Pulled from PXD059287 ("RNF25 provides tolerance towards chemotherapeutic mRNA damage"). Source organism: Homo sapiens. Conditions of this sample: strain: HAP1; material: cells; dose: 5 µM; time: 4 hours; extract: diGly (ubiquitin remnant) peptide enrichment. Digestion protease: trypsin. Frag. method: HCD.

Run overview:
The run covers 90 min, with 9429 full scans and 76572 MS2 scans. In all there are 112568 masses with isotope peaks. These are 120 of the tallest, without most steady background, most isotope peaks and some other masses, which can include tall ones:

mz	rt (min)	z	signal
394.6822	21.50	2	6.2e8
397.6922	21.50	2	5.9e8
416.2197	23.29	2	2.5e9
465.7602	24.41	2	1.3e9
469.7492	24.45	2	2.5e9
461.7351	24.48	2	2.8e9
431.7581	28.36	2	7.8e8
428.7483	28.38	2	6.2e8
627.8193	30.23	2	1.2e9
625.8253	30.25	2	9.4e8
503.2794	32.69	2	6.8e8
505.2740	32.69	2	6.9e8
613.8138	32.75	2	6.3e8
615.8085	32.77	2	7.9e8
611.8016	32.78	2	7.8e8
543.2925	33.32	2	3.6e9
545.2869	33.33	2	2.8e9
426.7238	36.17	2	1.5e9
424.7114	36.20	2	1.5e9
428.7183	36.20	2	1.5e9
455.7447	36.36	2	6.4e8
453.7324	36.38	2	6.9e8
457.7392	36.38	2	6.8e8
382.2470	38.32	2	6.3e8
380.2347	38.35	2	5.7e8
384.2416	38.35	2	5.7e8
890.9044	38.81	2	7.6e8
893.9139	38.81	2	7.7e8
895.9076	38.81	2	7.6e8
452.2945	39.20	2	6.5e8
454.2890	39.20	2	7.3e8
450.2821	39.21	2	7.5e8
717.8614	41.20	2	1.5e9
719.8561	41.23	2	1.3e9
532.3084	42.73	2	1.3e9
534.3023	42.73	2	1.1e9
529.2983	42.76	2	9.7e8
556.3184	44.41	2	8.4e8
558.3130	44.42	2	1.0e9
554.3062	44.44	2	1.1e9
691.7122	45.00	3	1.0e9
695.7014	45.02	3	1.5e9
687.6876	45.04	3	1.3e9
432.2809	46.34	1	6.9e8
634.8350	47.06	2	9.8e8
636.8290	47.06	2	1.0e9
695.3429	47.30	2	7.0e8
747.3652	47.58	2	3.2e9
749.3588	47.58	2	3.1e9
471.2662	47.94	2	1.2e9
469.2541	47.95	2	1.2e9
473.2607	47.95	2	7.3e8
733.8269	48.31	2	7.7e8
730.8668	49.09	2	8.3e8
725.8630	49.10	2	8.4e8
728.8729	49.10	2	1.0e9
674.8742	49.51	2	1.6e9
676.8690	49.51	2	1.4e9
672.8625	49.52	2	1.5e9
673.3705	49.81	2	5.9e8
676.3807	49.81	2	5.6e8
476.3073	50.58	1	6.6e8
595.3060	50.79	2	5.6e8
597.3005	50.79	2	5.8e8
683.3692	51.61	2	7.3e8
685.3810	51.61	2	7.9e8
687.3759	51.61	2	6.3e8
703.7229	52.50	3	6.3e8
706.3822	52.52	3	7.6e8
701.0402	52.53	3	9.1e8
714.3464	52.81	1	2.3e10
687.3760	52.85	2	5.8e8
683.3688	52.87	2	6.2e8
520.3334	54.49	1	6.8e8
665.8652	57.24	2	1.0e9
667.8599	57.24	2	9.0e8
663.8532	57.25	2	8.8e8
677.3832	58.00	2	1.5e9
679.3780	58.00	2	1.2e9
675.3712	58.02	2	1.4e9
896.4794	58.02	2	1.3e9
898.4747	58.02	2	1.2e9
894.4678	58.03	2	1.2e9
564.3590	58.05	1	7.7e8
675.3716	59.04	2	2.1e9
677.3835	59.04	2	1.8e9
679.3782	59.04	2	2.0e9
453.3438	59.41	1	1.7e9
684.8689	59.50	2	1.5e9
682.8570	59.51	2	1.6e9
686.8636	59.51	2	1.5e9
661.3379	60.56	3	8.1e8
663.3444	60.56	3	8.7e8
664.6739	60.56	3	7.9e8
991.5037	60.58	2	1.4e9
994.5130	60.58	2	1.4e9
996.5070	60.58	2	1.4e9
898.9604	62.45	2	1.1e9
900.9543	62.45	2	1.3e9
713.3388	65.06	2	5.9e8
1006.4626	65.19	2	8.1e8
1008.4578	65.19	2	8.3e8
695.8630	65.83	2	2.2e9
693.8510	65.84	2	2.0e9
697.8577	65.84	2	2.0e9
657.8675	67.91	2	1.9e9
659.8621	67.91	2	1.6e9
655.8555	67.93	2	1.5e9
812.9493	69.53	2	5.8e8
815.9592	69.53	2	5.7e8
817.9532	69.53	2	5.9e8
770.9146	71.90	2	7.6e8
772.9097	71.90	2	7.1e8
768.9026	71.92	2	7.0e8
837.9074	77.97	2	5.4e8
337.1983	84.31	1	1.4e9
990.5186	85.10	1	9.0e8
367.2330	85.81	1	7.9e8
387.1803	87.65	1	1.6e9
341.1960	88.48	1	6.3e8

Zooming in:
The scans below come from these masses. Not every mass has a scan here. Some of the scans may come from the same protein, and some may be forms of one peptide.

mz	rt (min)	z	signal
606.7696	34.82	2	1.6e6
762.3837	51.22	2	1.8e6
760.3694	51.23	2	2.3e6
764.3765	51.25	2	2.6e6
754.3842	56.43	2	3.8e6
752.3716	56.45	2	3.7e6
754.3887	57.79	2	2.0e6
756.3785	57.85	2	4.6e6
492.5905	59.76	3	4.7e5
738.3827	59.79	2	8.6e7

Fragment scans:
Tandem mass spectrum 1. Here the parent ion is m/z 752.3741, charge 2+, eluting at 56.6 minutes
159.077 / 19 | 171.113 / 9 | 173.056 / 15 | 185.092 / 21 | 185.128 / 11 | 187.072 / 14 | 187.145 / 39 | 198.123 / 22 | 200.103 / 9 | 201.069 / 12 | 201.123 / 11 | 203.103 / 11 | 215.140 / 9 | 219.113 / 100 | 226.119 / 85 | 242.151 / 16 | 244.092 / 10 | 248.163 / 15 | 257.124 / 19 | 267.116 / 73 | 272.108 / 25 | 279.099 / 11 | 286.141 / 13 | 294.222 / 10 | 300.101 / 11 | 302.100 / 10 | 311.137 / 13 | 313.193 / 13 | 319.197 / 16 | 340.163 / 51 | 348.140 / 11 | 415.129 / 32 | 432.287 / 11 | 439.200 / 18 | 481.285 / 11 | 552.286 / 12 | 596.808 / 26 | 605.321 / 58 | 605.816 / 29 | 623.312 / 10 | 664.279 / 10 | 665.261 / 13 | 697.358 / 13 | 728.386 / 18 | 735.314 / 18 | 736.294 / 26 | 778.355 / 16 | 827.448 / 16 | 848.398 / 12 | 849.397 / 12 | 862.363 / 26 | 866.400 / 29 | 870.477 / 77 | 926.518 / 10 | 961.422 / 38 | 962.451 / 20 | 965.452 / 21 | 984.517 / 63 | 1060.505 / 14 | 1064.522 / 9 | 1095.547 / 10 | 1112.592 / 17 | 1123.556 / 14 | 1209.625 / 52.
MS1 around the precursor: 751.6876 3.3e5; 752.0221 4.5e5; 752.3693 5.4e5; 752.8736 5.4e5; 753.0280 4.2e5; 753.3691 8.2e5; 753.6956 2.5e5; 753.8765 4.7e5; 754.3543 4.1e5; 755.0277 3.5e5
Putative peptide: YMPQNPC[+125.0477]IIATK, probable, 90%
From: Histone-binding protein RBBP4 (RBBP4, Q09028)
Peaks accounted for:
159.077 / 19 [unknown] | 171.113 / 9 [unknown] | 173.056 / 15 [unknown] | 185.092 / 21 [unknown] | 185.128 / 11 [unknown] | 187.072 / 14 [unknown] | 187.145 / 39 [unknown] | 198.123 / 22 [unknown] | 200.103 / 9 [unknown] | 201.069 / 12 [unknown] | 201.123 / 11 [unknown] | 203.103 / 11 [unknown] | 215.140 / 9 [unknown] | 219.113 / 100 [unknown] | 226.119 / 85 [unknown] | 242.151 / 16 [unknown] | 244.092 / 10 [unknown] | 248.163 / 15 [y(2)] | 257.124 / 19 [unknown] | 267.116 / 73 [a(2)] | 272.108 / 25 [unknown] | 279.099 / 11 [unknown] | 286.141 / 13 [unknown] | 294.222 / 10 [unknown] | 300.101 / 11 [unknown] | 302.100 / 10 [unknown] | 311.137 / 13 [unknown] | 313.193 / 13 [unknown] | 319.197 / 16 [y(3)] | 340.163 / 51 [int PQN] | 348.140 / 11 [unknown] | 415.129 / 32 [unknown] | 432.287 / 11 [y(4)] | 439.200 / 18 [int PC[+125.0477]I] | 481.285 / 11 [unknown] | 552.286 / 12 [int PC[+125.0477]II] | 596.808 / 26 [y(10)-17^2+] | 605.321 / 58 [y(10)^2+] | 605.816 / 29 [unknown] | 623.312 / 10 [unknown] | 664.279 / 10 [unknown] | 665.261 / 13 [unknown] | 697.358 / 13 [unknown] | 728.386 / 18 [unknown] | 735.314 / 18 [unknown] | 736.294 / 26 [unknown] | 778.355 / 16 [int PQNPC[+125.0477]I] | 827.448 / 16 [unknown] | 848.398 / 12 [unknown] | 849.397 / 12 [unknown] | 862.363 / 26 [unknown] | 866.400 / 29 [unknown] | 870.477 / 77 [y(7)] | 926.518 / 10 [unknown] | 961.422 / 38 [unknown] | 962.451 / 20 [unknown] | 965.452 / 21 [unknown] | 984.517 / 63 [y(8)] | 1060.505 / 14 [unknown] | 1064.522 / 9 [unknown] | 1095.547 / 10 [y(9)-17] | 1112.592 / 17 [y(9)] | 1123.556 / 14 [unknown] | 1209.625 / 52 [y(10)].

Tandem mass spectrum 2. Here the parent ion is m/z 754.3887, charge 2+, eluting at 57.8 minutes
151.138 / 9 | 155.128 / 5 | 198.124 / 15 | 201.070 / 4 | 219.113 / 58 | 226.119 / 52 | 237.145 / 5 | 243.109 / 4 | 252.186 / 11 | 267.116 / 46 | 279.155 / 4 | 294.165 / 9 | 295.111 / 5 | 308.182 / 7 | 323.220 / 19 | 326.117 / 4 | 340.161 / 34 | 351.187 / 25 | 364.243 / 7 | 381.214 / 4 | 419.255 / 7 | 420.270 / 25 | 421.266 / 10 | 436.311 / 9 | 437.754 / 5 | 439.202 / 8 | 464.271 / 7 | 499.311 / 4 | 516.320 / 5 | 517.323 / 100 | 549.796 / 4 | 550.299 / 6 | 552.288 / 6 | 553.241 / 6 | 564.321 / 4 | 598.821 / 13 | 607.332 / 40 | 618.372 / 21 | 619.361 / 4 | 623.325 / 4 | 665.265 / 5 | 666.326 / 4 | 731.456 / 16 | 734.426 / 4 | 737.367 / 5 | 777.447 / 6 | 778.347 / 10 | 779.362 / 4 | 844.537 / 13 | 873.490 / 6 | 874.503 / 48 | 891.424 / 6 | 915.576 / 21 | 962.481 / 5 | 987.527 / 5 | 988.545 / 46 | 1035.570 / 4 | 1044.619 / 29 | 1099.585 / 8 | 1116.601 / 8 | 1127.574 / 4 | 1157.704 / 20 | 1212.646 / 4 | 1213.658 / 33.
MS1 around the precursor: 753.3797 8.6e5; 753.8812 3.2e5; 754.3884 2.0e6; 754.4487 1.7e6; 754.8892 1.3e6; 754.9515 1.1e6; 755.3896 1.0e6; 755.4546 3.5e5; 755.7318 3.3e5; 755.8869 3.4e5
Against scan 1, the neutral mass is about 4.03 Da heavier. Moved by the same mass: scan 1's y(2) to 252.186, y(3) to 323.220, y(4) to 436.311, y(7) to 874.503, y(8) to 988.545.
Putative peptide: YMPQNPC[+125.0477]IIATK[+4.0251], probable, 90%
From: Histone-binding protein RBBP4 (RBBP4, Q09028)
Peaks accounted for:
151.138 / 9 [y(1)] | 155.128 / 5 [unknown] | 198.124 / 15 [unknown] | 201.070 / 4 [unknown] | 219.113 / 58 [unknown] | 226.119 / 52 [unknown] | 237.145 / 5 [unknown] | 243.109 / 4 [unknown] | 252.186 / 11 [y(2)] | 267.116 / 46 [a(2)] | 279.155 / 4 [unknown] | 294.165 / 9 [unknown] | 295.111 / 5 [b(2)] | 308.182 / 7 [unknown] | 323.220 / 19 [y(3)] | 326.117 / 4 [unknown] | 340.161 / 34 [int PQN] | 351.187 / 25 [unknown] | 364.243 / 7 [unknown] | 381.214 / 4 [unknown] | 419.255 / 7 [unknown] | 420.270 / 25 [unknown] | 421.266 / 10 [unknown] | 436.311 / 9 [y(4)] | 437.754 / 5 [y(7)^2+] | 439.202 / 8 [int PC[+125.0477]I] | 464.271 / 7 [unknown] | 499.311 / 4 [unknown] | 516.320 / 5 [unknown] | 517.323 / 100 [unknown] | 549.796 / 4 [y(9)-18^2+] | 550.299 / 6 [unknown] | 552.288 / 6 [int PC[+125.0477]II] | 553.241 / 6 [int NPC[+125.0477]I] | 564.321 / 4 [unknown] | 598.821 / 13 [y(10)-17^2+] | 607.332 / 40 [y(10)^2+] | 618.372 / 21 [unknown] | 619.361 / 4 [unknown] | 623.325 / 4 [int PC[+125.0477]IIA] | 665.265 / 5 [unknown] | 666.326 / 4 [unknown] | 731.456 / 16 [unknown] | 734.426 / 4 [unknown] | 737.367 / 5 [unknown] | 777.447 / 6 [y(6)] | 778.347 / 10 [unknown] | 779.362 / 4 [unknown] | 844.537 / 13 [unknown] | 873.490 / 6 [unknown] | 874.503 / 48 [y(7)] | 891.424 / 6 [unknown] | 915.576 / 21 [unknown] | 962.481 / 5 [unknown] | 987.527 / 5 [unknown] | 988.545 / 46 [y(8)] | 1035.570 / 4 [unknown] | 1044.619 / 29 [unknown] | 1099.585 / 8 [y(9)-17] | 1116.601 / 8 [y(9)] | 1127.574 / 4 [unknown] | 1157.704 / 20 [unknown] | 1212.646 / 4 [unknown] | 1213.658 / 33 [y(10)].

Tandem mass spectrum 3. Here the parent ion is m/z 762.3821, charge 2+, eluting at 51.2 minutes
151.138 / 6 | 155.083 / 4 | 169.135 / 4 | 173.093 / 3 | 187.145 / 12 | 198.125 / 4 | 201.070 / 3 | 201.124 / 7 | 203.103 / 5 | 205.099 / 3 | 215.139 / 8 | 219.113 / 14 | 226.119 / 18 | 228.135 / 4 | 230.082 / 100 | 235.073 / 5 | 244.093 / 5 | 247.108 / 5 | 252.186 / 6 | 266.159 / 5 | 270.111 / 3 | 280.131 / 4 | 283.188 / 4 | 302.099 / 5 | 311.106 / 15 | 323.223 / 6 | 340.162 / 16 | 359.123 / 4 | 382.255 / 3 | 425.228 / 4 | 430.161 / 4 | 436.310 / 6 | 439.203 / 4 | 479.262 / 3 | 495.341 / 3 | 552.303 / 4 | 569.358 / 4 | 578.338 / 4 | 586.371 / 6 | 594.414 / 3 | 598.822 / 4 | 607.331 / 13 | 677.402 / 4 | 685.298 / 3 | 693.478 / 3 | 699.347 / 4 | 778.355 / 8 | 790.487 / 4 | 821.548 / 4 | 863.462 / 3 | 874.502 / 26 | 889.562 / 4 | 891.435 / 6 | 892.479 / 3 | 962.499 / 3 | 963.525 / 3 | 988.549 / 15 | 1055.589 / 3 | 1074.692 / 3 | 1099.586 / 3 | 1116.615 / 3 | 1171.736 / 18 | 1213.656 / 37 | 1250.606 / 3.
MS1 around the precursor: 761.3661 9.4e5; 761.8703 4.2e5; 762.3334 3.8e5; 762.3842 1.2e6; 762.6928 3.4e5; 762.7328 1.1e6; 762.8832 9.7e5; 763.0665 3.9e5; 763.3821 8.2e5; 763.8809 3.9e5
Compared with scan 2, this peptide measures about 15.99 Da heavier. Shared peaks include scan 2's y(2), y(3), y(4), y(7), y(8), y(9), y(10) and y(10)^2+. Moved by the same mass: scan 2's b(2) to 311.106.
Putative peptide: YM[+15.9949]PQNPC[+125.0477]IIATK[+4.0251], probable, 90%
From: Histone-binding protein RBBP4 (RBBP4, Q09028)
Peaks accounted for:
151.138 / 6 [y(1)] | 155.083 / 4 [unknown] | 169.135 / 4 [unknown] | 173.093 / 3 [unknown] | 187.145 / 12 [unknown] | 198.125 / 4 [unknown] | 201.070 / 3 [unknown] | 201.124 / 7 [unknown] | 203.103 / 5 [unknown] | 205.099 / 3 [unknown] | 215.139 / 8 [unknown] | 219.113 / 14 [unknown] | 226.119 / 18 [unknown] | 228.135 / 4 [unknown] | 230.082 / 100 [unknown] | 235.073 / 5 [unknown] | 244.093 / 5 [unknown] | 247.108 / 5 [b(2)-64] | 252.186 / 6 [y(2)] | 266.159 / 5 [unknown] | 270.111 / 3 [unknown] | 280.131 / 4 [unknown] | 283.188 / 4 [unknown] | 302.099 / 5 [unknown] | 311.106 / 15 [b(2)] | 323.223 / 6 [y(3)] | 340.162 / 16 [int PQN] | 359.123 / 4 [unknown] | 382.255 / 3 [unknown] | 425.228 / 4 [unknown] | 430.161 / 4 [unknown] | 436.310 / 6 [y(4)] | 439.203 / 4 [int PC[+125.0477]I] | 479.262 / 3 [unknown] | 495.341 / 3 [unknown] | 552.303 / 4 [unknown] | 569.358 / 4 [unknown] | 578.338 / 4 [unknown] | 586.371 / 6 [unknown] | 594.414 / 3 [unknown] | 598.822 / 4 [y(10)-17^2+] | 607.331 / 13 [y(10)^2+] | 677.402 / 4 [unknown] | 685.298 / 3 [unknown] | 693.478 / 3 [unknown] | 699.347 / 4 [unknown] | 778.355 / 8 [int PQNPC[+125.0477]I] | 790.487 / 4 [unknown] | 821.548 / 4 [unknown] | 863.462 / 3 [unknown] | 874.502 / 26 [y(7)] | 889.562 / 4 [unknown] | 891.435 / 6 [unknown] | 892.479 / 3 [unknown] | 962.499 / 3 [unknown] | 963.525 / 3 [unknown] | 988.549 / 15 [y(8)] | 1055.589 / 3 [unknown] | 1074.692 / 3 [unknown] | 1099.586 / 3 [y(9)-17] | 1116.615 / 3 [y(9)] | 1171.736 / 18 [unknown] | 1213.656 / 37 [y(10)] | 1250.606 / 3 [unknown].

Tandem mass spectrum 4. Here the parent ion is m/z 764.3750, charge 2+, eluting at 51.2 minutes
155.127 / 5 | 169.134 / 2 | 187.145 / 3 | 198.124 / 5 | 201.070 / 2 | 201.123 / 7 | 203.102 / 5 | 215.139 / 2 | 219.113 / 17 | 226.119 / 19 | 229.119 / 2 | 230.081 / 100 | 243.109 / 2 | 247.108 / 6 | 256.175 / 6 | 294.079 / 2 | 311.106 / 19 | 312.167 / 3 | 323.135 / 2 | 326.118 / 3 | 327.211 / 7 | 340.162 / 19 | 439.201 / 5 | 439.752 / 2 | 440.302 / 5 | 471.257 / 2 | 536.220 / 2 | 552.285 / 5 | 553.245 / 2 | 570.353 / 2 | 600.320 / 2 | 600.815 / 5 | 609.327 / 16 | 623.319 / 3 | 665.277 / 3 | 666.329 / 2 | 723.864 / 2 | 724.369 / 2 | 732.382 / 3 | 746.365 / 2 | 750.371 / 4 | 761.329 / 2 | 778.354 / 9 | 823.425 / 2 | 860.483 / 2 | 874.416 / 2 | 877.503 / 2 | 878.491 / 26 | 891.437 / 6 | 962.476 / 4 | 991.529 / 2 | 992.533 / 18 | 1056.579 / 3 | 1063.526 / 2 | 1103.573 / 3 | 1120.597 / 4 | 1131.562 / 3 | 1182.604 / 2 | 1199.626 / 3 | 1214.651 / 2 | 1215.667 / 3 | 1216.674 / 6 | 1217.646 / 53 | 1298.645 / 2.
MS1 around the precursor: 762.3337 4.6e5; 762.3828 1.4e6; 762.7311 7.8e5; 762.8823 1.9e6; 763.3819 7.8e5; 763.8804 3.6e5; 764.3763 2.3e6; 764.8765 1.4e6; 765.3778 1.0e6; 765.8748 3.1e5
Against scan 3, this peptide measures about 3.99 Da heavier. The peaks in common include scan 3's b(2). Shifted by that mass: that scan's y(1) to 155.127, y(2) to 256.175, y(3) to 327.211, y(4) to 440.302, y(7) to 878.491.
Putative peptide: YM[+15.9949]PQNPC[+125.0477]IIATK[+8.0142], probable, 90%
From: Histone-binding protein RBBP4 (RBBP4, Q09028)
Peaks accounted for:
155.127 / 5 [y(1)] | 169.134 / 2 [unknown] | 187.145 / 3 [unknown] | 198.124 / 5 [unknown] | 201.070 / 2 [unknown] | 201.123 / 7 [unknown] | 203.102 / 5 [unknown] | 215.139 / 2 [unknown] | 219.113 / 17 [unknown] | 226.119 / 19 [unknown] | 229.119 / 2 [unknown] | 230.081 / 100 [unknown] | 243.109 / 2 [unknown] | 247.108 / 6 [b(2)-64] | 256.175 / 6 [y(2)] | 294.079 / 2 [unknown] | 311.106 / 19 [b(2)] | 312.167 / 3 [unknown] | 323.135 / 2 [unknown] | 326.118 / 3 [unknown] | 327.211 / 7 [y(3)] | 340.162 / 19 [int PQN] | 439.201 / 5 [int PC[+125.0477]I] | 439.752 / 2 [y(7)^2+] | 440.302 / 5 [y(4)] | 471.257 / 2 [unknown] | 536.220 / 2 [b(4)] | 552.285 / 5 [y(9)-17^2+] | 553.245 / 2 [int NPC[+125.0477]I] | 570.353 / 2 [unknown] | 600.320 / 2 [y(10)-18^2+] | 600.815 / 5 [y(10)-17^2+] | 609.327 / 16 [y(10)^2+] | 623.319 / 3 [int PC[+125.0477]IIA] | 665.277 / 3 [int PQNPC[+125.0477]] | 666.329 / 2 [unknown] | 723.864 / 2 [unknown] | 724.369 / 2 [int PC[+125.0477]IIAT] | 732.382 / 3 [prec-64^2+] | 746.365 / 2 [unknown] | 750.371 / 4 [unknown] | 761.329 / 2 [unknown] | 778.354 / 9 [int PQNPC[+125.0477]I] | 823.425 / 2 [unknown] | 860.483 / 2 [y(7)-18] | 874.416 / 2 [unknown] | 877.503 / 2 [unknown] | 878.491 / 26 [y(7)] | 891.437 / 6 [unknown] | 962.476 / 4 [unknown] | 991.529 / 2 [unknown] | 992.533 / 18 [y(8)] | 1056.579 / 3 [unknown] | 1063.526 / 2 [unknown] | 1103.573 / 3 [y(9)-17] | 1120.597 / 4 [y(9)] | 1131.562 / 3 [unknown] | 1182.604 / 2 [unknown] | 1199.626 / 3 [y(10)-18] | 1214.651 / 2 [unknown] | 1215.667 / 3 [unknown] | 1216.674 / 6 [unknown] | 1217.646 / 53 [y(10)] | 1298.645 / 2 [unknown].

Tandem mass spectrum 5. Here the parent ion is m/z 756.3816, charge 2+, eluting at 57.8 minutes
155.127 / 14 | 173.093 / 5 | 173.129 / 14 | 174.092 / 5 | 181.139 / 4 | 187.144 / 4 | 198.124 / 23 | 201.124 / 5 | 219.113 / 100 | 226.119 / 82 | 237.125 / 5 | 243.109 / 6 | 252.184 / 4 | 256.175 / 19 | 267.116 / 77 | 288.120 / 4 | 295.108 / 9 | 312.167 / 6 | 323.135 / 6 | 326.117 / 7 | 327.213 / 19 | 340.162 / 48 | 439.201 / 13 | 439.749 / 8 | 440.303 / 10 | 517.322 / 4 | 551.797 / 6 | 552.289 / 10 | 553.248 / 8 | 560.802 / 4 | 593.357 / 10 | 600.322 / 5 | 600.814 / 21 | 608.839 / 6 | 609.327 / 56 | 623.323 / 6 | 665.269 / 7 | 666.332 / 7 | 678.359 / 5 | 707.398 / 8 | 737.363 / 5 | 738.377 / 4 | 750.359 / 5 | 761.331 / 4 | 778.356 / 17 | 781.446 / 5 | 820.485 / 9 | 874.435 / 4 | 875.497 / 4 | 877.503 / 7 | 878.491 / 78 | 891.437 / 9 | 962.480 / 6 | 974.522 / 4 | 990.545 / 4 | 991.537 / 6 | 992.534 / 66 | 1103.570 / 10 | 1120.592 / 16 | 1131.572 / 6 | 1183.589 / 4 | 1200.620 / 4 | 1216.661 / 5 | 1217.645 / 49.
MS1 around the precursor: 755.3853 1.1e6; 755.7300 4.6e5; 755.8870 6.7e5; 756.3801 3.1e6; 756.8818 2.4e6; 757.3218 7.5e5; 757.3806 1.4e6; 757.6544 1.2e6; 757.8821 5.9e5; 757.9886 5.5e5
Relative to scan 1, this peptide measures about 8.02 Da heavier. Moved by the same mass: that scan's y(2) to 256.175, y(3) to 327.213, y(7) to 878.491, y(8) to 992.534, y(9) to 1120.592.
Putative peptide: YMPQNPC[+125.0477]IIATK[+8.0142], probable, 90%
From: Histone-binding protein RBBP4 (RBBP4, Q09028)
Peaks accounted for:
155.127 / 14 [y(1)] | 173.093 / 5 [int AT] | 173.129 / 14 [unknown] | 174.092 / 5 [unknown] | 181.139 / 4 [unknown] | 187.144 / 4 [unknown] | 198.124 / 23 [int PQ-28] | 201.124 / 5 [unknown] | 219.113 / 100 [unknown] | 226.119 / 82 [int PQ] | 237.125 / 5 [unknown] | 243.109 / 6 [int QN] | 252.184 / 4 [unknown] | 256.175 / 19 [y(2)] | 267.116 / 77 [a(2)] | 288.120 / 4 [unknown] | 295.108 / 9 [b(2)] | 312.167 / 6 [unknown] | 323.135 / 6 [unknown] | 326.117 / 7 [int PC[+125.0477]] | 327.213 / 19 [y(3)] | 340.162 / 48 [int PQN] | 439.201 / 13 [int PC[+125.0477]I] | 439.749 / 8 [y(7)^2+] | 440.303 / 10 [unknown] | 517.322 / 4 [unknown] | 551.797 / 6 [y(9)-18^2+] | 552.289 / 10 [y(9)-17^2+] | 553.248 / 8 [int NPC[+125.0477]I] | 560.802 / 4 [y(9)^2+] | 593.357 / 10 [unknown] | 600.322 / 5 [y(10)-18^2+] | 600.814 / 21 [y(10)-17^2+] | 608.839 / 6 [unknown] | 609.327 / 56 [y(10)^2+] | 623.323 / 6 [int PC[+125.0477]IIA] | 665.269 / 7 [int PQNPC[+125.0477]] | 666.332 / 7 [y(11)-17^2+] | 678.359 / 5 [unknown] | 707.398 / 8 [unknown] | 737.363 / 5 [unknown] | 738.377 / 4 [unknown] | 750.359 / 5 [unknown] | 761.331 / 4 [unknown] | 778.356 / 17 [int PQNPC[+125.0477]I] | 781.446 / 5 [unknown] | 820.485 / 9 [unknown] | 874.435 / 4 [unknown] | 875.497 / 4 [unknown] | 877.503 / 7 [unknown] | 878.491 / 78 [y(7)] | 891.437 / 9 [unknown] | 962.480 / 6 [unknown] | 974.522 / 4 [y(8)-18] | 990.545 / 4 [unknown] | 991.537 / 6 [unknown] | 992.534 / 66 [y(8)] | 1103.570 / 10 [y(9)-17] | 1120.592 / 16 [y(9)] | 1131.572 / 6 [unknown] | 1183.589 / 4 [unknown] | 1200.620 / 4 [y(10)-17] | 1216.661 / 5 [unknown] | 1217.645 / 49 [y(10)].

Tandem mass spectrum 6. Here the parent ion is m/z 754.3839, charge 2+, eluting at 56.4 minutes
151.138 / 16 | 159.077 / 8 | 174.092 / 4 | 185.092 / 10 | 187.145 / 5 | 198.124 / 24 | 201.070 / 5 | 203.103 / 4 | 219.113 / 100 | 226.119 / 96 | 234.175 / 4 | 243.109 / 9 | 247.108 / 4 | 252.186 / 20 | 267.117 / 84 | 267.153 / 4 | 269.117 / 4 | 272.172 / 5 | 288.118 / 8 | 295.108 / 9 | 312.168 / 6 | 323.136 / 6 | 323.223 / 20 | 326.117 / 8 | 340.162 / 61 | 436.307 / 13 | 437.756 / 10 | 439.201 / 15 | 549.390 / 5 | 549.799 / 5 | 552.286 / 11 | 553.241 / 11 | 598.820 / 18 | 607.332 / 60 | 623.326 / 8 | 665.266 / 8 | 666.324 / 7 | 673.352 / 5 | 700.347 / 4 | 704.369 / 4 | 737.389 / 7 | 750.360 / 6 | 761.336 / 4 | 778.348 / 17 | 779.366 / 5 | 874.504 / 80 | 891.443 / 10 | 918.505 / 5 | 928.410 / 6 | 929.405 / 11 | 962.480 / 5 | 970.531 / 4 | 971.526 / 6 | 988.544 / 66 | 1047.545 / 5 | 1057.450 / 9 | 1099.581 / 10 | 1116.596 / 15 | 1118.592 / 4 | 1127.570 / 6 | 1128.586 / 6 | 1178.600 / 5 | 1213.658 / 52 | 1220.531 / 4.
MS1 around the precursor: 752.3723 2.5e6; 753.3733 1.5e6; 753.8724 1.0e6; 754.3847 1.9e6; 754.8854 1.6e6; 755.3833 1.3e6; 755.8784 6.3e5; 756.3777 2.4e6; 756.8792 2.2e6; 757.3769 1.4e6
Same precursor as scan 2. The peaks in common include scan 2's y(3), y(4), y(7), y(7)^2+, y(8), y(9), y(10) and y(10)^2+.
Putative peptide: YMPQNPC[+125.0477]IIATK[+4.0251], probable, 90%
From: Histone-binding protein RBBP4 (RBBP4, Q09028)
Peaks accounted for:
151.138 / 16 [y(1)] | 159.077 / 8 [unknown] | 174.092 / 4 [unknown] | 185.092 / 10 [unknown] | 187.145 / 5 [unknown] | 198.124 / 24 [int PQ-28] | 201.070 / 5 [unknown] | 203.103 / 4 [unknown] | 219.113 / 100 [unknown] | 226.119 / 96 [int PQ] | 234.175 / 4 [y(2)-18] | 243.109 / 9 [int QN] | 247.108 / 4 [unknown] | 252.186 / 20 [y(2)] | 267.117 / 84 [a(2)] | 267.153 / 4 [unknown] | 269.117 / 4 [unknown] | 272.172 / 5 [unknown] | 288.118 / 8 [unknown] | 295.108 / 9 [b(2)] | 312.168 / 6 [unknown] | 323.136 / 6 [unknown] | 323.223 / 20 [y(3)] | 326.117 / 8 [int PC[+125.0477]] | 340.162 / 61 [int PQN] | 436.307 / 13 [y(4)] | 437.756 / 10 [y(7)^2+] | 439.201 / 15 [int PC[+125.0477]I] | 549.390 / 5 [y(5)] | 549.799 / 5 [y(9)-18^2+] | 552.286 / 11 [int PC[+125.0477]II] | 553.241 / 11 [int NPC[+125.0477]I] | 598.820 / 18 [y(10)-17^2+] | 607.332 / 60 [y(10)^2+] | 623.326 / 8 [int PC[+125.0477]IIA] | 665.266 / 8 [unknown] | 666.324 / 7 [unknown] | 673.352 / 5 [unknown] | 700.347 / 4 [unknown] | 704.369 / 4 [unknown] | 737.389 / 7 [unknown] | 750.360 / 6 [unknown] | 761.336 / 4 [unknown] | 778.348 / 17 [unknown] | 779.366 / 5 [unknown] | 874.504 / 80 [y(7)] | 891.443 / 10 [unknown] | 918.505 / 5 [unknown] | 928.410 / 6 [unknown] | 929.405 / 11 [unknown] | 962.480 / 5 [unknown] | 970.531 / 4 [y(8)-18] | 971.526 / 6 [y(8)-17] | 988.544 / 66 [y(8)] | 1047.545 / 5 [unknown] | 1057.450 / 9 [unknown] | 1099.581 / 10 [y(9)-17] | 1116.596 / 15 [y(9)] | 1118.592 / 4 [unknown] | 1127.570 / 6 [unknown] | 1128.586 / 6 [unknown] | 1178.600 / 5 [unknown] | 1213.658 / 52 [y(10)] | 1220.531 / 4 [unknown].

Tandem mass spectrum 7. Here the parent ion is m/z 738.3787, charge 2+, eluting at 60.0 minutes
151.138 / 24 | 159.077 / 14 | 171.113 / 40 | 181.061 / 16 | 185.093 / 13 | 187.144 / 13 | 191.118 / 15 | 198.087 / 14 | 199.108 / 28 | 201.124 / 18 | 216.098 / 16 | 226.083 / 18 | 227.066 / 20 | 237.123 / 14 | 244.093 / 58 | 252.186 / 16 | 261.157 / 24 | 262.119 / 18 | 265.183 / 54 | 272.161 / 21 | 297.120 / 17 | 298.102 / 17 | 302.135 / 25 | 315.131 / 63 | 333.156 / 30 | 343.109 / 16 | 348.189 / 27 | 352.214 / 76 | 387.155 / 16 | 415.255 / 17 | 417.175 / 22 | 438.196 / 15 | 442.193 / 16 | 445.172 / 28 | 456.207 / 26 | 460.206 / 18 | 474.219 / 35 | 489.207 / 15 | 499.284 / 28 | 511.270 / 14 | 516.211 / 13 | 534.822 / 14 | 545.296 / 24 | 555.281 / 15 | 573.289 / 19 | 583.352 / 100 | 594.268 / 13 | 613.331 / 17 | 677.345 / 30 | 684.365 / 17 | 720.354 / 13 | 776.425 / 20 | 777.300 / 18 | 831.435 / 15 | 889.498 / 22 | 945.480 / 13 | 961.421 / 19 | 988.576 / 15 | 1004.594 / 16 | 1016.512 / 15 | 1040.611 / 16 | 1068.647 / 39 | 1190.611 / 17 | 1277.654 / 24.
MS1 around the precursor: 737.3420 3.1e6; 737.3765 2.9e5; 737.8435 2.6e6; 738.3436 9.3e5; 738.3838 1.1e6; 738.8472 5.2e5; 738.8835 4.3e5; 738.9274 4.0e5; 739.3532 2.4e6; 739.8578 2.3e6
Putative peptide: TPSSDVLVFDYTK(+4.03), secure, 99%
From: Histone-binding protein RBBP4 (RBBP4, Q09028) (or a close relative)
Peaks accounted for:
151.138 / 24 [y(1)] | 159.077 / 14 [unknown] | 171.113 / 40 [a(2)] | 181.061 / 16 [unknown] | 185.093 / 13 [unknown] | 187.144 / 13 [unknown] | 191.118 / 15 [unknown] | 198.087 / 14 [unknown] | 199.108 / 28 [b(2)] | 201.124 / 18 [unknown] | 216.098 / 16 [unknown] | 226.083 / 18 [unknown] | 227.066 / 20 [unknown] | 237.123 / 14 [unknown] | 244.093 / 58 [unknown] | 252.186 / 16 [y(2)] | 261.157 / 24 [unknown] | 262.119 / 18 [unknown] | 265.183 / 54 [unknown] | 272.161 / 21 [unknown] | 297.120 / 17 [unknown] | 298.102 / 17 [unknown] | 302.135 / 25 [unknown] | 315.131 / 63 [unknown] | 333.156 / 30 [unknown] | 343.109 / 16 [unknown] | 348.189 / 27 [unknown] | 352.214 / 76 [unknown] | 387.155 / 16 [unknown] | 415.255 / 17 [y(3)] | 417.175 / 22 [unknown] | 438.196 / 15 [unknown] | 442.193 / 16 [unknown] | 445.172 / 28 [unknown] | 456.207 / 26 [unknown] | 460.206 / 18 [unknown] | 474.219 / 35 [unknown] | 489.207 / 15 [unknown] | 499.284 / 28 [unknown] | 511.270 / 14 [unknown] | 516.211 / 13 [unknown] | 534.822 / 14 [unknown] | 545.296 / 24 [unknown] | 555.281 / 15 [unknown] | 573.289 / 19 [unknown] | 583.352 / 100 [unknown] | 594.268 / 13 [unknown] | 613.331 / 17 [unknown] | 677.345 / 30 [y(5)] | 684.365 / 17 [unknown] | 720.354 / 13 [unknown] | 776.425 / 20 [y(6)] | 777.300 / 18 [unknown] | 831.435 / 15 [unknown] | 889.498 / 22 [y(7)] | 945.480 / 13 [unknown] | 961.421 / 19 [unknown] | 988.576 / 15 [y(8)] | 1004.594 / 16 [unknown] | 1016.512 / 15 [unknown] | 1040.611 / 16 [unknown] | 1068.647 / 39 [unknown] | 1190.611 / 17 [y(10)] | 1277.654 / 24 [y(11)].

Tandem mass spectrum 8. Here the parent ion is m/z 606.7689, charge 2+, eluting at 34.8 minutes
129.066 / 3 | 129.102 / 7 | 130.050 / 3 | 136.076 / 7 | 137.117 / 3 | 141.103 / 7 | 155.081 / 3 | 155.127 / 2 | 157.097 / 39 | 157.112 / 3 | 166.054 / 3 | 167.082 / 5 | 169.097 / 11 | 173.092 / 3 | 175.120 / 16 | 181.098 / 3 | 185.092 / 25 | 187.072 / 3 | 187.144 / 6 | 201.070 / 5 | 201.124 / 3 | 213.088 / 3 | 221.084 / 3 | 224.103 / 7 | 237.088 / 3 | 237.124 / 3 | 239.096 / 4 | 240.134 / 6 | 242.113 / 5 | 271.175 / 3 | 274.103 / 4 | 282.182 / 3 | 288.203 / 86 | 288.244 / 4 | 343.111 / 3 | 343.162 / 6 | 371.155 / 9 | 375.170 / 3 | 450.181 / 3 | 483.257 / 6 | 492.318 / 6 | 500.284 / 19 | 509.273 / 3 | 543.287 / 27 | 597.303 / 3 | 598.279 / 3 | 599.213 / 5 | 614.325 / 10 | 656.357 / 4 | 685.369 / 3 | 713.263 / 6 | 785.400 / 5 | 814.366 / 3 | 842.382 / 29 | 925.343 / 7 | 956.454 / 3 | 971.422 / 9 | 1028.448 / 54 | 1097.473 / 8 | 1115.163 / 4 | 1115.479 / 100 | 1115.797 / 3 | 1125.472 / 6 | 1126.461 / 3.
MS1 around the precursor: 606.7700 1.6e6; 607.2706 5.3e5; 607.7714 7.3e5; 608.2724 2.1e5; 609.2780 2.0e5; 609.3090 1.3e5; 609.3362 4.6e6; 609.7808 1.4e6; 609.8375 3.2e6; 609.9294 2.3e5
Putative peptide: PSGEC[+125.0477]NPDLR, probable, 90%
From: Histone-binding protein RBBP4 (RBBP4, Q09028) (or a close relative)
Peaks accounted for:
129.066 / 3 [unknown] | 129.102 / 7 [unknown] | 130.050 / 3 [unknown] | 136.076 / 7 [unknown] | 137.117 / 3 [unknown] | 141.103 / 7 [unknown] | 155.081 / 3 [unknown] | 155.127 / 2 [unknown] | 157.097 / 39 [a(2)] | 157.112 / 3 [unknown] | 166.054 / 3 [unknown] | 167.082 / 5 [b(2)-18] | 169.097 / 11 [unknown] | 173.092 / 3 [unknown] | 175.120 / 16 [y(1)] | 181.098 / 3 [unknown] | 185.092 / 25 [b(2)] | 187.072 / 3 [int GE] | 187.144 / 6 [unknown] | 201.070 / 5 [unknown] | 201.124 / 3 [unknown] | 213.088 / 3 [int PD] | 221.084 / 3 [unknown] | 224.103 / 7 [b(3)-18] | 237.088 / 3 [unknown] | 237.124 / 3 [unknown] | 239.096 / 4 [unknown] | 240.134 / 6 [unknown] | 242.113 / 5 [b(3)] | 271.175 / 3 [y(2)-17] | 274.103 / 4 [int SGE] | 282.182 / 3 [unknown] | 288.203 / 86 [y(2)] | 288.244 / 4 [unknown] | 343.111 / 3 [unknown] | 343.162 / 6 [a(4)] | 371.155 / 9 [b(4)] | 375.170 / 3 [unknown] | 450.181 / 3 [unknown] | 483.257 / 6 [y(4)-17] | 492.318 / 6 [unknown] | 500.284 / 19 [y(4)] | 509.273 / 3 [unknown] | 543.287 / 27 [unknown] | 597.303 / 3 [y(5)-17] | 598.279 / 3 [unknown] | 599.213 / 5 [b(5)] | 614.325 / 10 [y(5)] | 656.357 / 4 [unknown] | 685.369 / 3 [unknown] | 713.263 / 6 [b(6)] | 785.400 / 5 [unknown] | 814.366 / 3 [unknown] | 842.382 / 29 [y(6)] | 925.343 / 7 [b(8)] | 956.454 / 3 [unknown] | 971.422 / 9 [y(7)] | 1028.448 / 54 [y(8)] | 1097.473 / 8 [y(9)-18] | 1115.163 / 4 [unknown] | 1115.479 / 100 [y(9)] | 1115.797 / 3 [unknown] | 1125.472 / 6 [unknown] | 1126.461 / 3 [unknown].

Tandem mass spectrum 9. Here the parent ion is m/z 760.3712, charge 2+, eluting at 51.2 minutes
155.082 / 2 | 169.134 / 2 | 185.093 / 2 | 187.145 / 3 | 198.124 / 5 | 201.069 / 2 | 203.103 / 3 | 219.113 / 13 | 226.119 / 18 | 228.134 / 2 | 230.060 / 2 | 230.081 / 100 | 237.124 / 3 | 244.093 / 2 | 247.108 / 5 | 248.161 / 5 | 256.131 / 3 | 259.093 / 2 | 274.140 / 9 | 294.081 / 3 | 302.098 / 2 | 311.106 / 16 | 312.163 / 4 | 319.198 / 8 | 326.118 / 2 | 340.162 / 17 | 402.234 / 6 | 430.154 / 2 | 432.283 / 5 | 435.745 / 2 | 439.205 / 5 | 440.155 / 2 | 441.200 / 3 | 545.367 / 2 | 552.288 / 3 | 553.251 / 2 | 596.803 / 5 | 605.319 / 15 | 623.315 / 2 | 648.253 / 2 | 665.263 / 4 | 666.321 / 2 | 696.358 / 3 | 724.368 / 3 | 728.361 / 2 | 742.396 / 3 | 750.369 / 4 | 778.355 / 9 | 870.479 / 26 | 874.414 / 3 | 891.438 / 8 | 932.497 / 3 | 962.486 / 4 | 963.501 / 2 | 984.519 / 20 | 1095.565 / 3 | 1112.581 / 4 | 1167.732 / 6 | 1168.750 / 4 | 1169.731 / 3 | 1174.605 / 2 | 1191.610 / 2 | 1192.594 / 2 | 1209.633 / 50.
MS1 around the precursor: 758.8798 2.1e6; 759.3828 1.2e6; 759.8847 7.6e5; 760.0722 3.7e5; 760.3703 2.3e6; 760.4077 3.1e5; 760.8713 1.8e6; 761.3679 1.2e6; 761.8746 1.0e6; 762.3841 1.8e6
Relative to scan 3, this peptide measures about 4.02 Da lighter. The peaks in common include that scan's b(2). Shifted by that mass: that scan's y(2) to 248.161, y(3) to 319.198, y(4) to 432.283, y(7) to 870.479, y(8) to 984.519.
Putative peptide: YM[+15.9949]PQNPC[+125.0477]IIATK, probable, 90%
From: Histone-binding protein RBBP4 (RBBP4, Q09028)
Peaks accounted for:
155.082 / 2 [unknown] | 169.134 / 2 [unknown] | 185.093 / 2 [unknown] | 187.145 / 3 [unknown] | 198.124 / 5 [unknown] | 201.069 / 2 [unknown] | 203.103 / 3 [unknown] | 219.113 / 13 [unknown] | 226.119 / 18 [unknown] | 228.134 / 2 [unknown] | 230.060 / 2 [unknown] | 230.081 / 100 [unknown] | 237.124 / 3 [unknown] | 244.093 / 2 [unknown] | 247.108 / 5 [b(2)-64] | 248.161 / 5 [y(2)] | 256.131 / 3 [unknown] | 259.093 / 2 [unknown] | 274.140 / 9 [unknown] | 294.081 / 3 [unknown] | 302.098 / 2 [unknown] | 311.106 / 16 [b(2)] | 312.163 / 4 [unknown] | 319.198 / 8 [y(3)] | 326.118 / 2 [unknown] | 340.162 / 17 [int PQN] | 402.234 / 6 [unknown] | 430.154 / 2 [unknown] | 432.283 / 5 [y(4)] | 435.745 / 2 [y(7)^2+] | 439.205 / 5 [int PC[+125.0477]I] | 440.155 / 2 [unknown] | 441.200 / 3 [unknown] | 545.367 / 2 [y(5)] | 552.288 / 3 [int PC[+125.0477]II] | 553.251 / 2 [unknown] | 596.803 / 5 [y(10)-17^2+] | 605.319 / 15 [y(10)^2+] | 623.315 / 2 [unknown] | 648.253 / 2 [unknown] | 665.263 / 4 [unknown] | 666.321 / 2 [unknown] | 696.358 / 3 [unknown] | 724.368 / 3 [int PC[+125.0477]IIAT] | 728.361 / 2 [unknown] | 742.396 / 3 [unknown] | 750.369 / 4 [unknown] | 778.355 / 9 [int PQNPC[+125.0477]I] | 870.479 / 26 [y(7)] | 874.414 / 3 [unknown] | 891.438 / 8 [unknown] | 932.497 / 3 [unknown] | 962.486 / 4 [unknown] | 963.501 / 2 [unknown] | 984.519 / 20 [y(8)] | 1095.565 / 3 [unknown] | 1112.581 / 4 [y(9)] | 1167.732 / 6 [unknown] | 1168.750 / 4 [unknown] | 1169.731 / 3 [unknown] | 1174.605 / 2 [unknown] | 1191.610 / 2 [unknown] | 1192.594 / 2 [unknown] | 1209.633 / 50 [y(10)].

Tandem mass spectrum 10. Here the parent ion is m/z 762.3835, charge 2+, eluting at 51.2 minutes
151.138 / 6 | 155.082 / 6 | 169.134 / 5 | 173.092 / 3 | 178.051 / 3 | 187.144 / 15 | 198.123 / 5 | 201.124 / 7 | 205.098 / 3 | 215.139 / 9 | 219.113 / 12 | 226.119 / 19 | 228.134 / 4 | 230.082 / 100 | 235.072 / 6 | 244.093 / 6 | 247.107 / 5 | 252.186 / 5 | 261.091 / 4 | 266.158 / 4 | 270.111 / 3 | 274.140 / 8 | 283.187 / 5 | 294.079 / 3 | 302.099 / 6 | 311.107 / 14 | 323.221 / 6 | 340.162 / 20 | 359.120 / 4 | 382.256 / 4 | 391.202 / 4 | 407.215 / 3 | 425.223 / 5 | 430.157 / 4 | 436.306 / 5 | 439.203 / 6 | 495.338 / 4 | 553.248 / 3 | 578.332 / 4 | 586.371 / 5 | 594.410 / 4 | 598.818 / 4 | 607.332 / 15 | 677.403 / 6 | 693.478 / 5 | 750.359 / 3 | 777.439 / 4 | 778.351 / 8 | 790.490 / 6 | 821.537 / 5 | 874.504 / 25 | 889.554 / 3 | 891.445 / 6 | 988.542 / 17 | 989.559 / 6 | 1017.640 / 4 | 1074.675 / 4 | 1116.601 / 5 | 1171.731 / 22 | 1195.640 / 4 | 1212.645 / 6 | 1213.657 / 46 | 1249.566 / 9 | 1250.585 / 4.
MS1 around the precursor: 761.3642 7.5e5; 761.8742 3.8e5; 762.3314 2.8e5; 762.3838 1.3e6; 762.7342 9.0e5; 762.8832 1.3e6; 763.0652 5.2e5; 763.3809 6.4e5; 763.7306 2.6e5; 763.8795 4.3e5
Same precursor as scan 3 and at about the same time. The peaks in common include that scan's y(2), y(3), y(4), y(7), y(8), y(9), y(10) and y(10)^2+.
Putative peptide: YM[+15.9949]PQNPC[+125.0477]IIATK[+4.0251], probable, 90%
From: Histone-binding protein RBBP4 (RBBP4, Q09028)
Peaks accounted for:
151.138 / 6 [y(1)] | 155.082 / 6 [unknown] | 169.134 / 5 [unknown] | 173.092 / 3 [unknown] | 178.051 / 3 [unknown] | 187.144 / 15 [unknown] | 198.123 / 5 [unknown] | 201.124 / 7 [unknown] | 205.098 / 3 [unknown] | 215.139 / 9 [unknown] | 219.113 / 12 [unknown] | 226.119 / 19 [unknown] | 228.134 / 4 [unknown] | 230.082 / 100 [unknown] | 235.072 / 6 [unknown] | 244.093 / 6 [unknown] | 247.107 / 5 [b(2)-64] | 252.186 / 5 [y(2)] | 261.091 / 4 [unknown] | 266.158 / 4 [unknown] | 270.111 / 3 [unknown] | 274.140 / 8 [unknown] | 283.187 / 5 [unknown] | 294.079 / 3 [unknown] | 302.099 / 6 [unknown] | 311.107 / 14 [b(2)] | 323.221 / 6 [y(3)] | 340.162 / 20 [int PQN] | 359.120 / 4 [unknown] | 382.256 / 4 [unknown] | 391.202 / 4 [unknown] | 407.215 / 3 [unknown] | 425.223 / 5 [unknown] | 430.157 / 4 [unknown] | 436.306 / 5 [y(4)] | 439.203 / 6 [int PC[+125.0477]I] | 495.338 / 4 [unknown] | 553.248 / 3 [unknown] | 578.332 / 4 [unknown] | 586.371 / 5 [unknown] | 594.410 / 4 [unknown] | 598.818 / 4 [y(10)-17^2+] | 607.332 / 15 [y(10)^2+] | 677.403 / 6 [unknown] | 693.478 / 5 [unknown] | 750.359 / 3 [unknown] | 777.439 / 4 [y(6)] | 778.351 / 8 [int PQNPC[+125.0477]I] | 790.490 / 6 [unknown] | 821.537 / 5 [unknown] | 874.504 / 25 [y(7)] | 889.554 / 3 [unknown] | 891.445 / 6 [unknown] | 988.542 / 17 [y(8)] | 989.559 / 6 [unknown] | 1017.640 / 4 [unknown] | 1074.675 / 4 [unknown] | 1116.601 / 5 [y(9)] | 1171.731 / 22 [unknown] | 1195.640 / 4 [y(10)-18] | 1212.645 / 6 [unknown] | 1213.657 / 46 [y(10)] | 1249.566 / 9 [unknown] | 1250.585 / 4 [unknown].

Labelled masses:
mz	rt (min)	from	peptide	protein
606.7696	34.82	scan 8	PSGEC[+125.0477]NPDLR	RBBP4 (or a close relative)
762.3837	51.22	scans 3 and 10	YM[+15.9949]PQNPC[+125.0477]IIATK[+4.0251]	RBBP4
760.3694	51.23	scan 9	YM[+15.9949]PQNPC[+125.0477]IIATK	RBBP4
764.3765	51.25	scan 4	YM[+15.9949]PQNPC[+125.0477]IIATK[+8.0142]	RBBP4
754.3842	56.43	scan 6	YMPQNPC[+125.0477]IIATK[+4.0251]	RBBP4
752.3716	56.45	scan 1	YMPQNPC[+125.0477]IIATK	RBBP4
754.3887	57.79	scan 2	YMPQNPC[+125.0477]IIATK[+4.0251]	RBBP4
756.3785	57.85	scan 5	YMPQNPC[+125.0477]IIATK[+8.0142]	RBBP4
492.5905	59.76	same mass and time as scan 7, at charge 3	TPSSDVLVFDYTK(+4.03)	RBBP4 (or a close relative)
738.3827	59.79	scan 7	TPSSDVLVFDYTK(+4.03)	RBBP4 (or a close relative)

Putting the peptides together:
- Scans 1, 2, 3, 4, 5, 6, 7, 8, 9 and 10: 3 peptides of Histone-binding protein RBBP4 (RBBP4, Q09028). These scans cover residues 132-156 and 163-172 of its 425 residues. 2 of the peptides could also come from a close relative.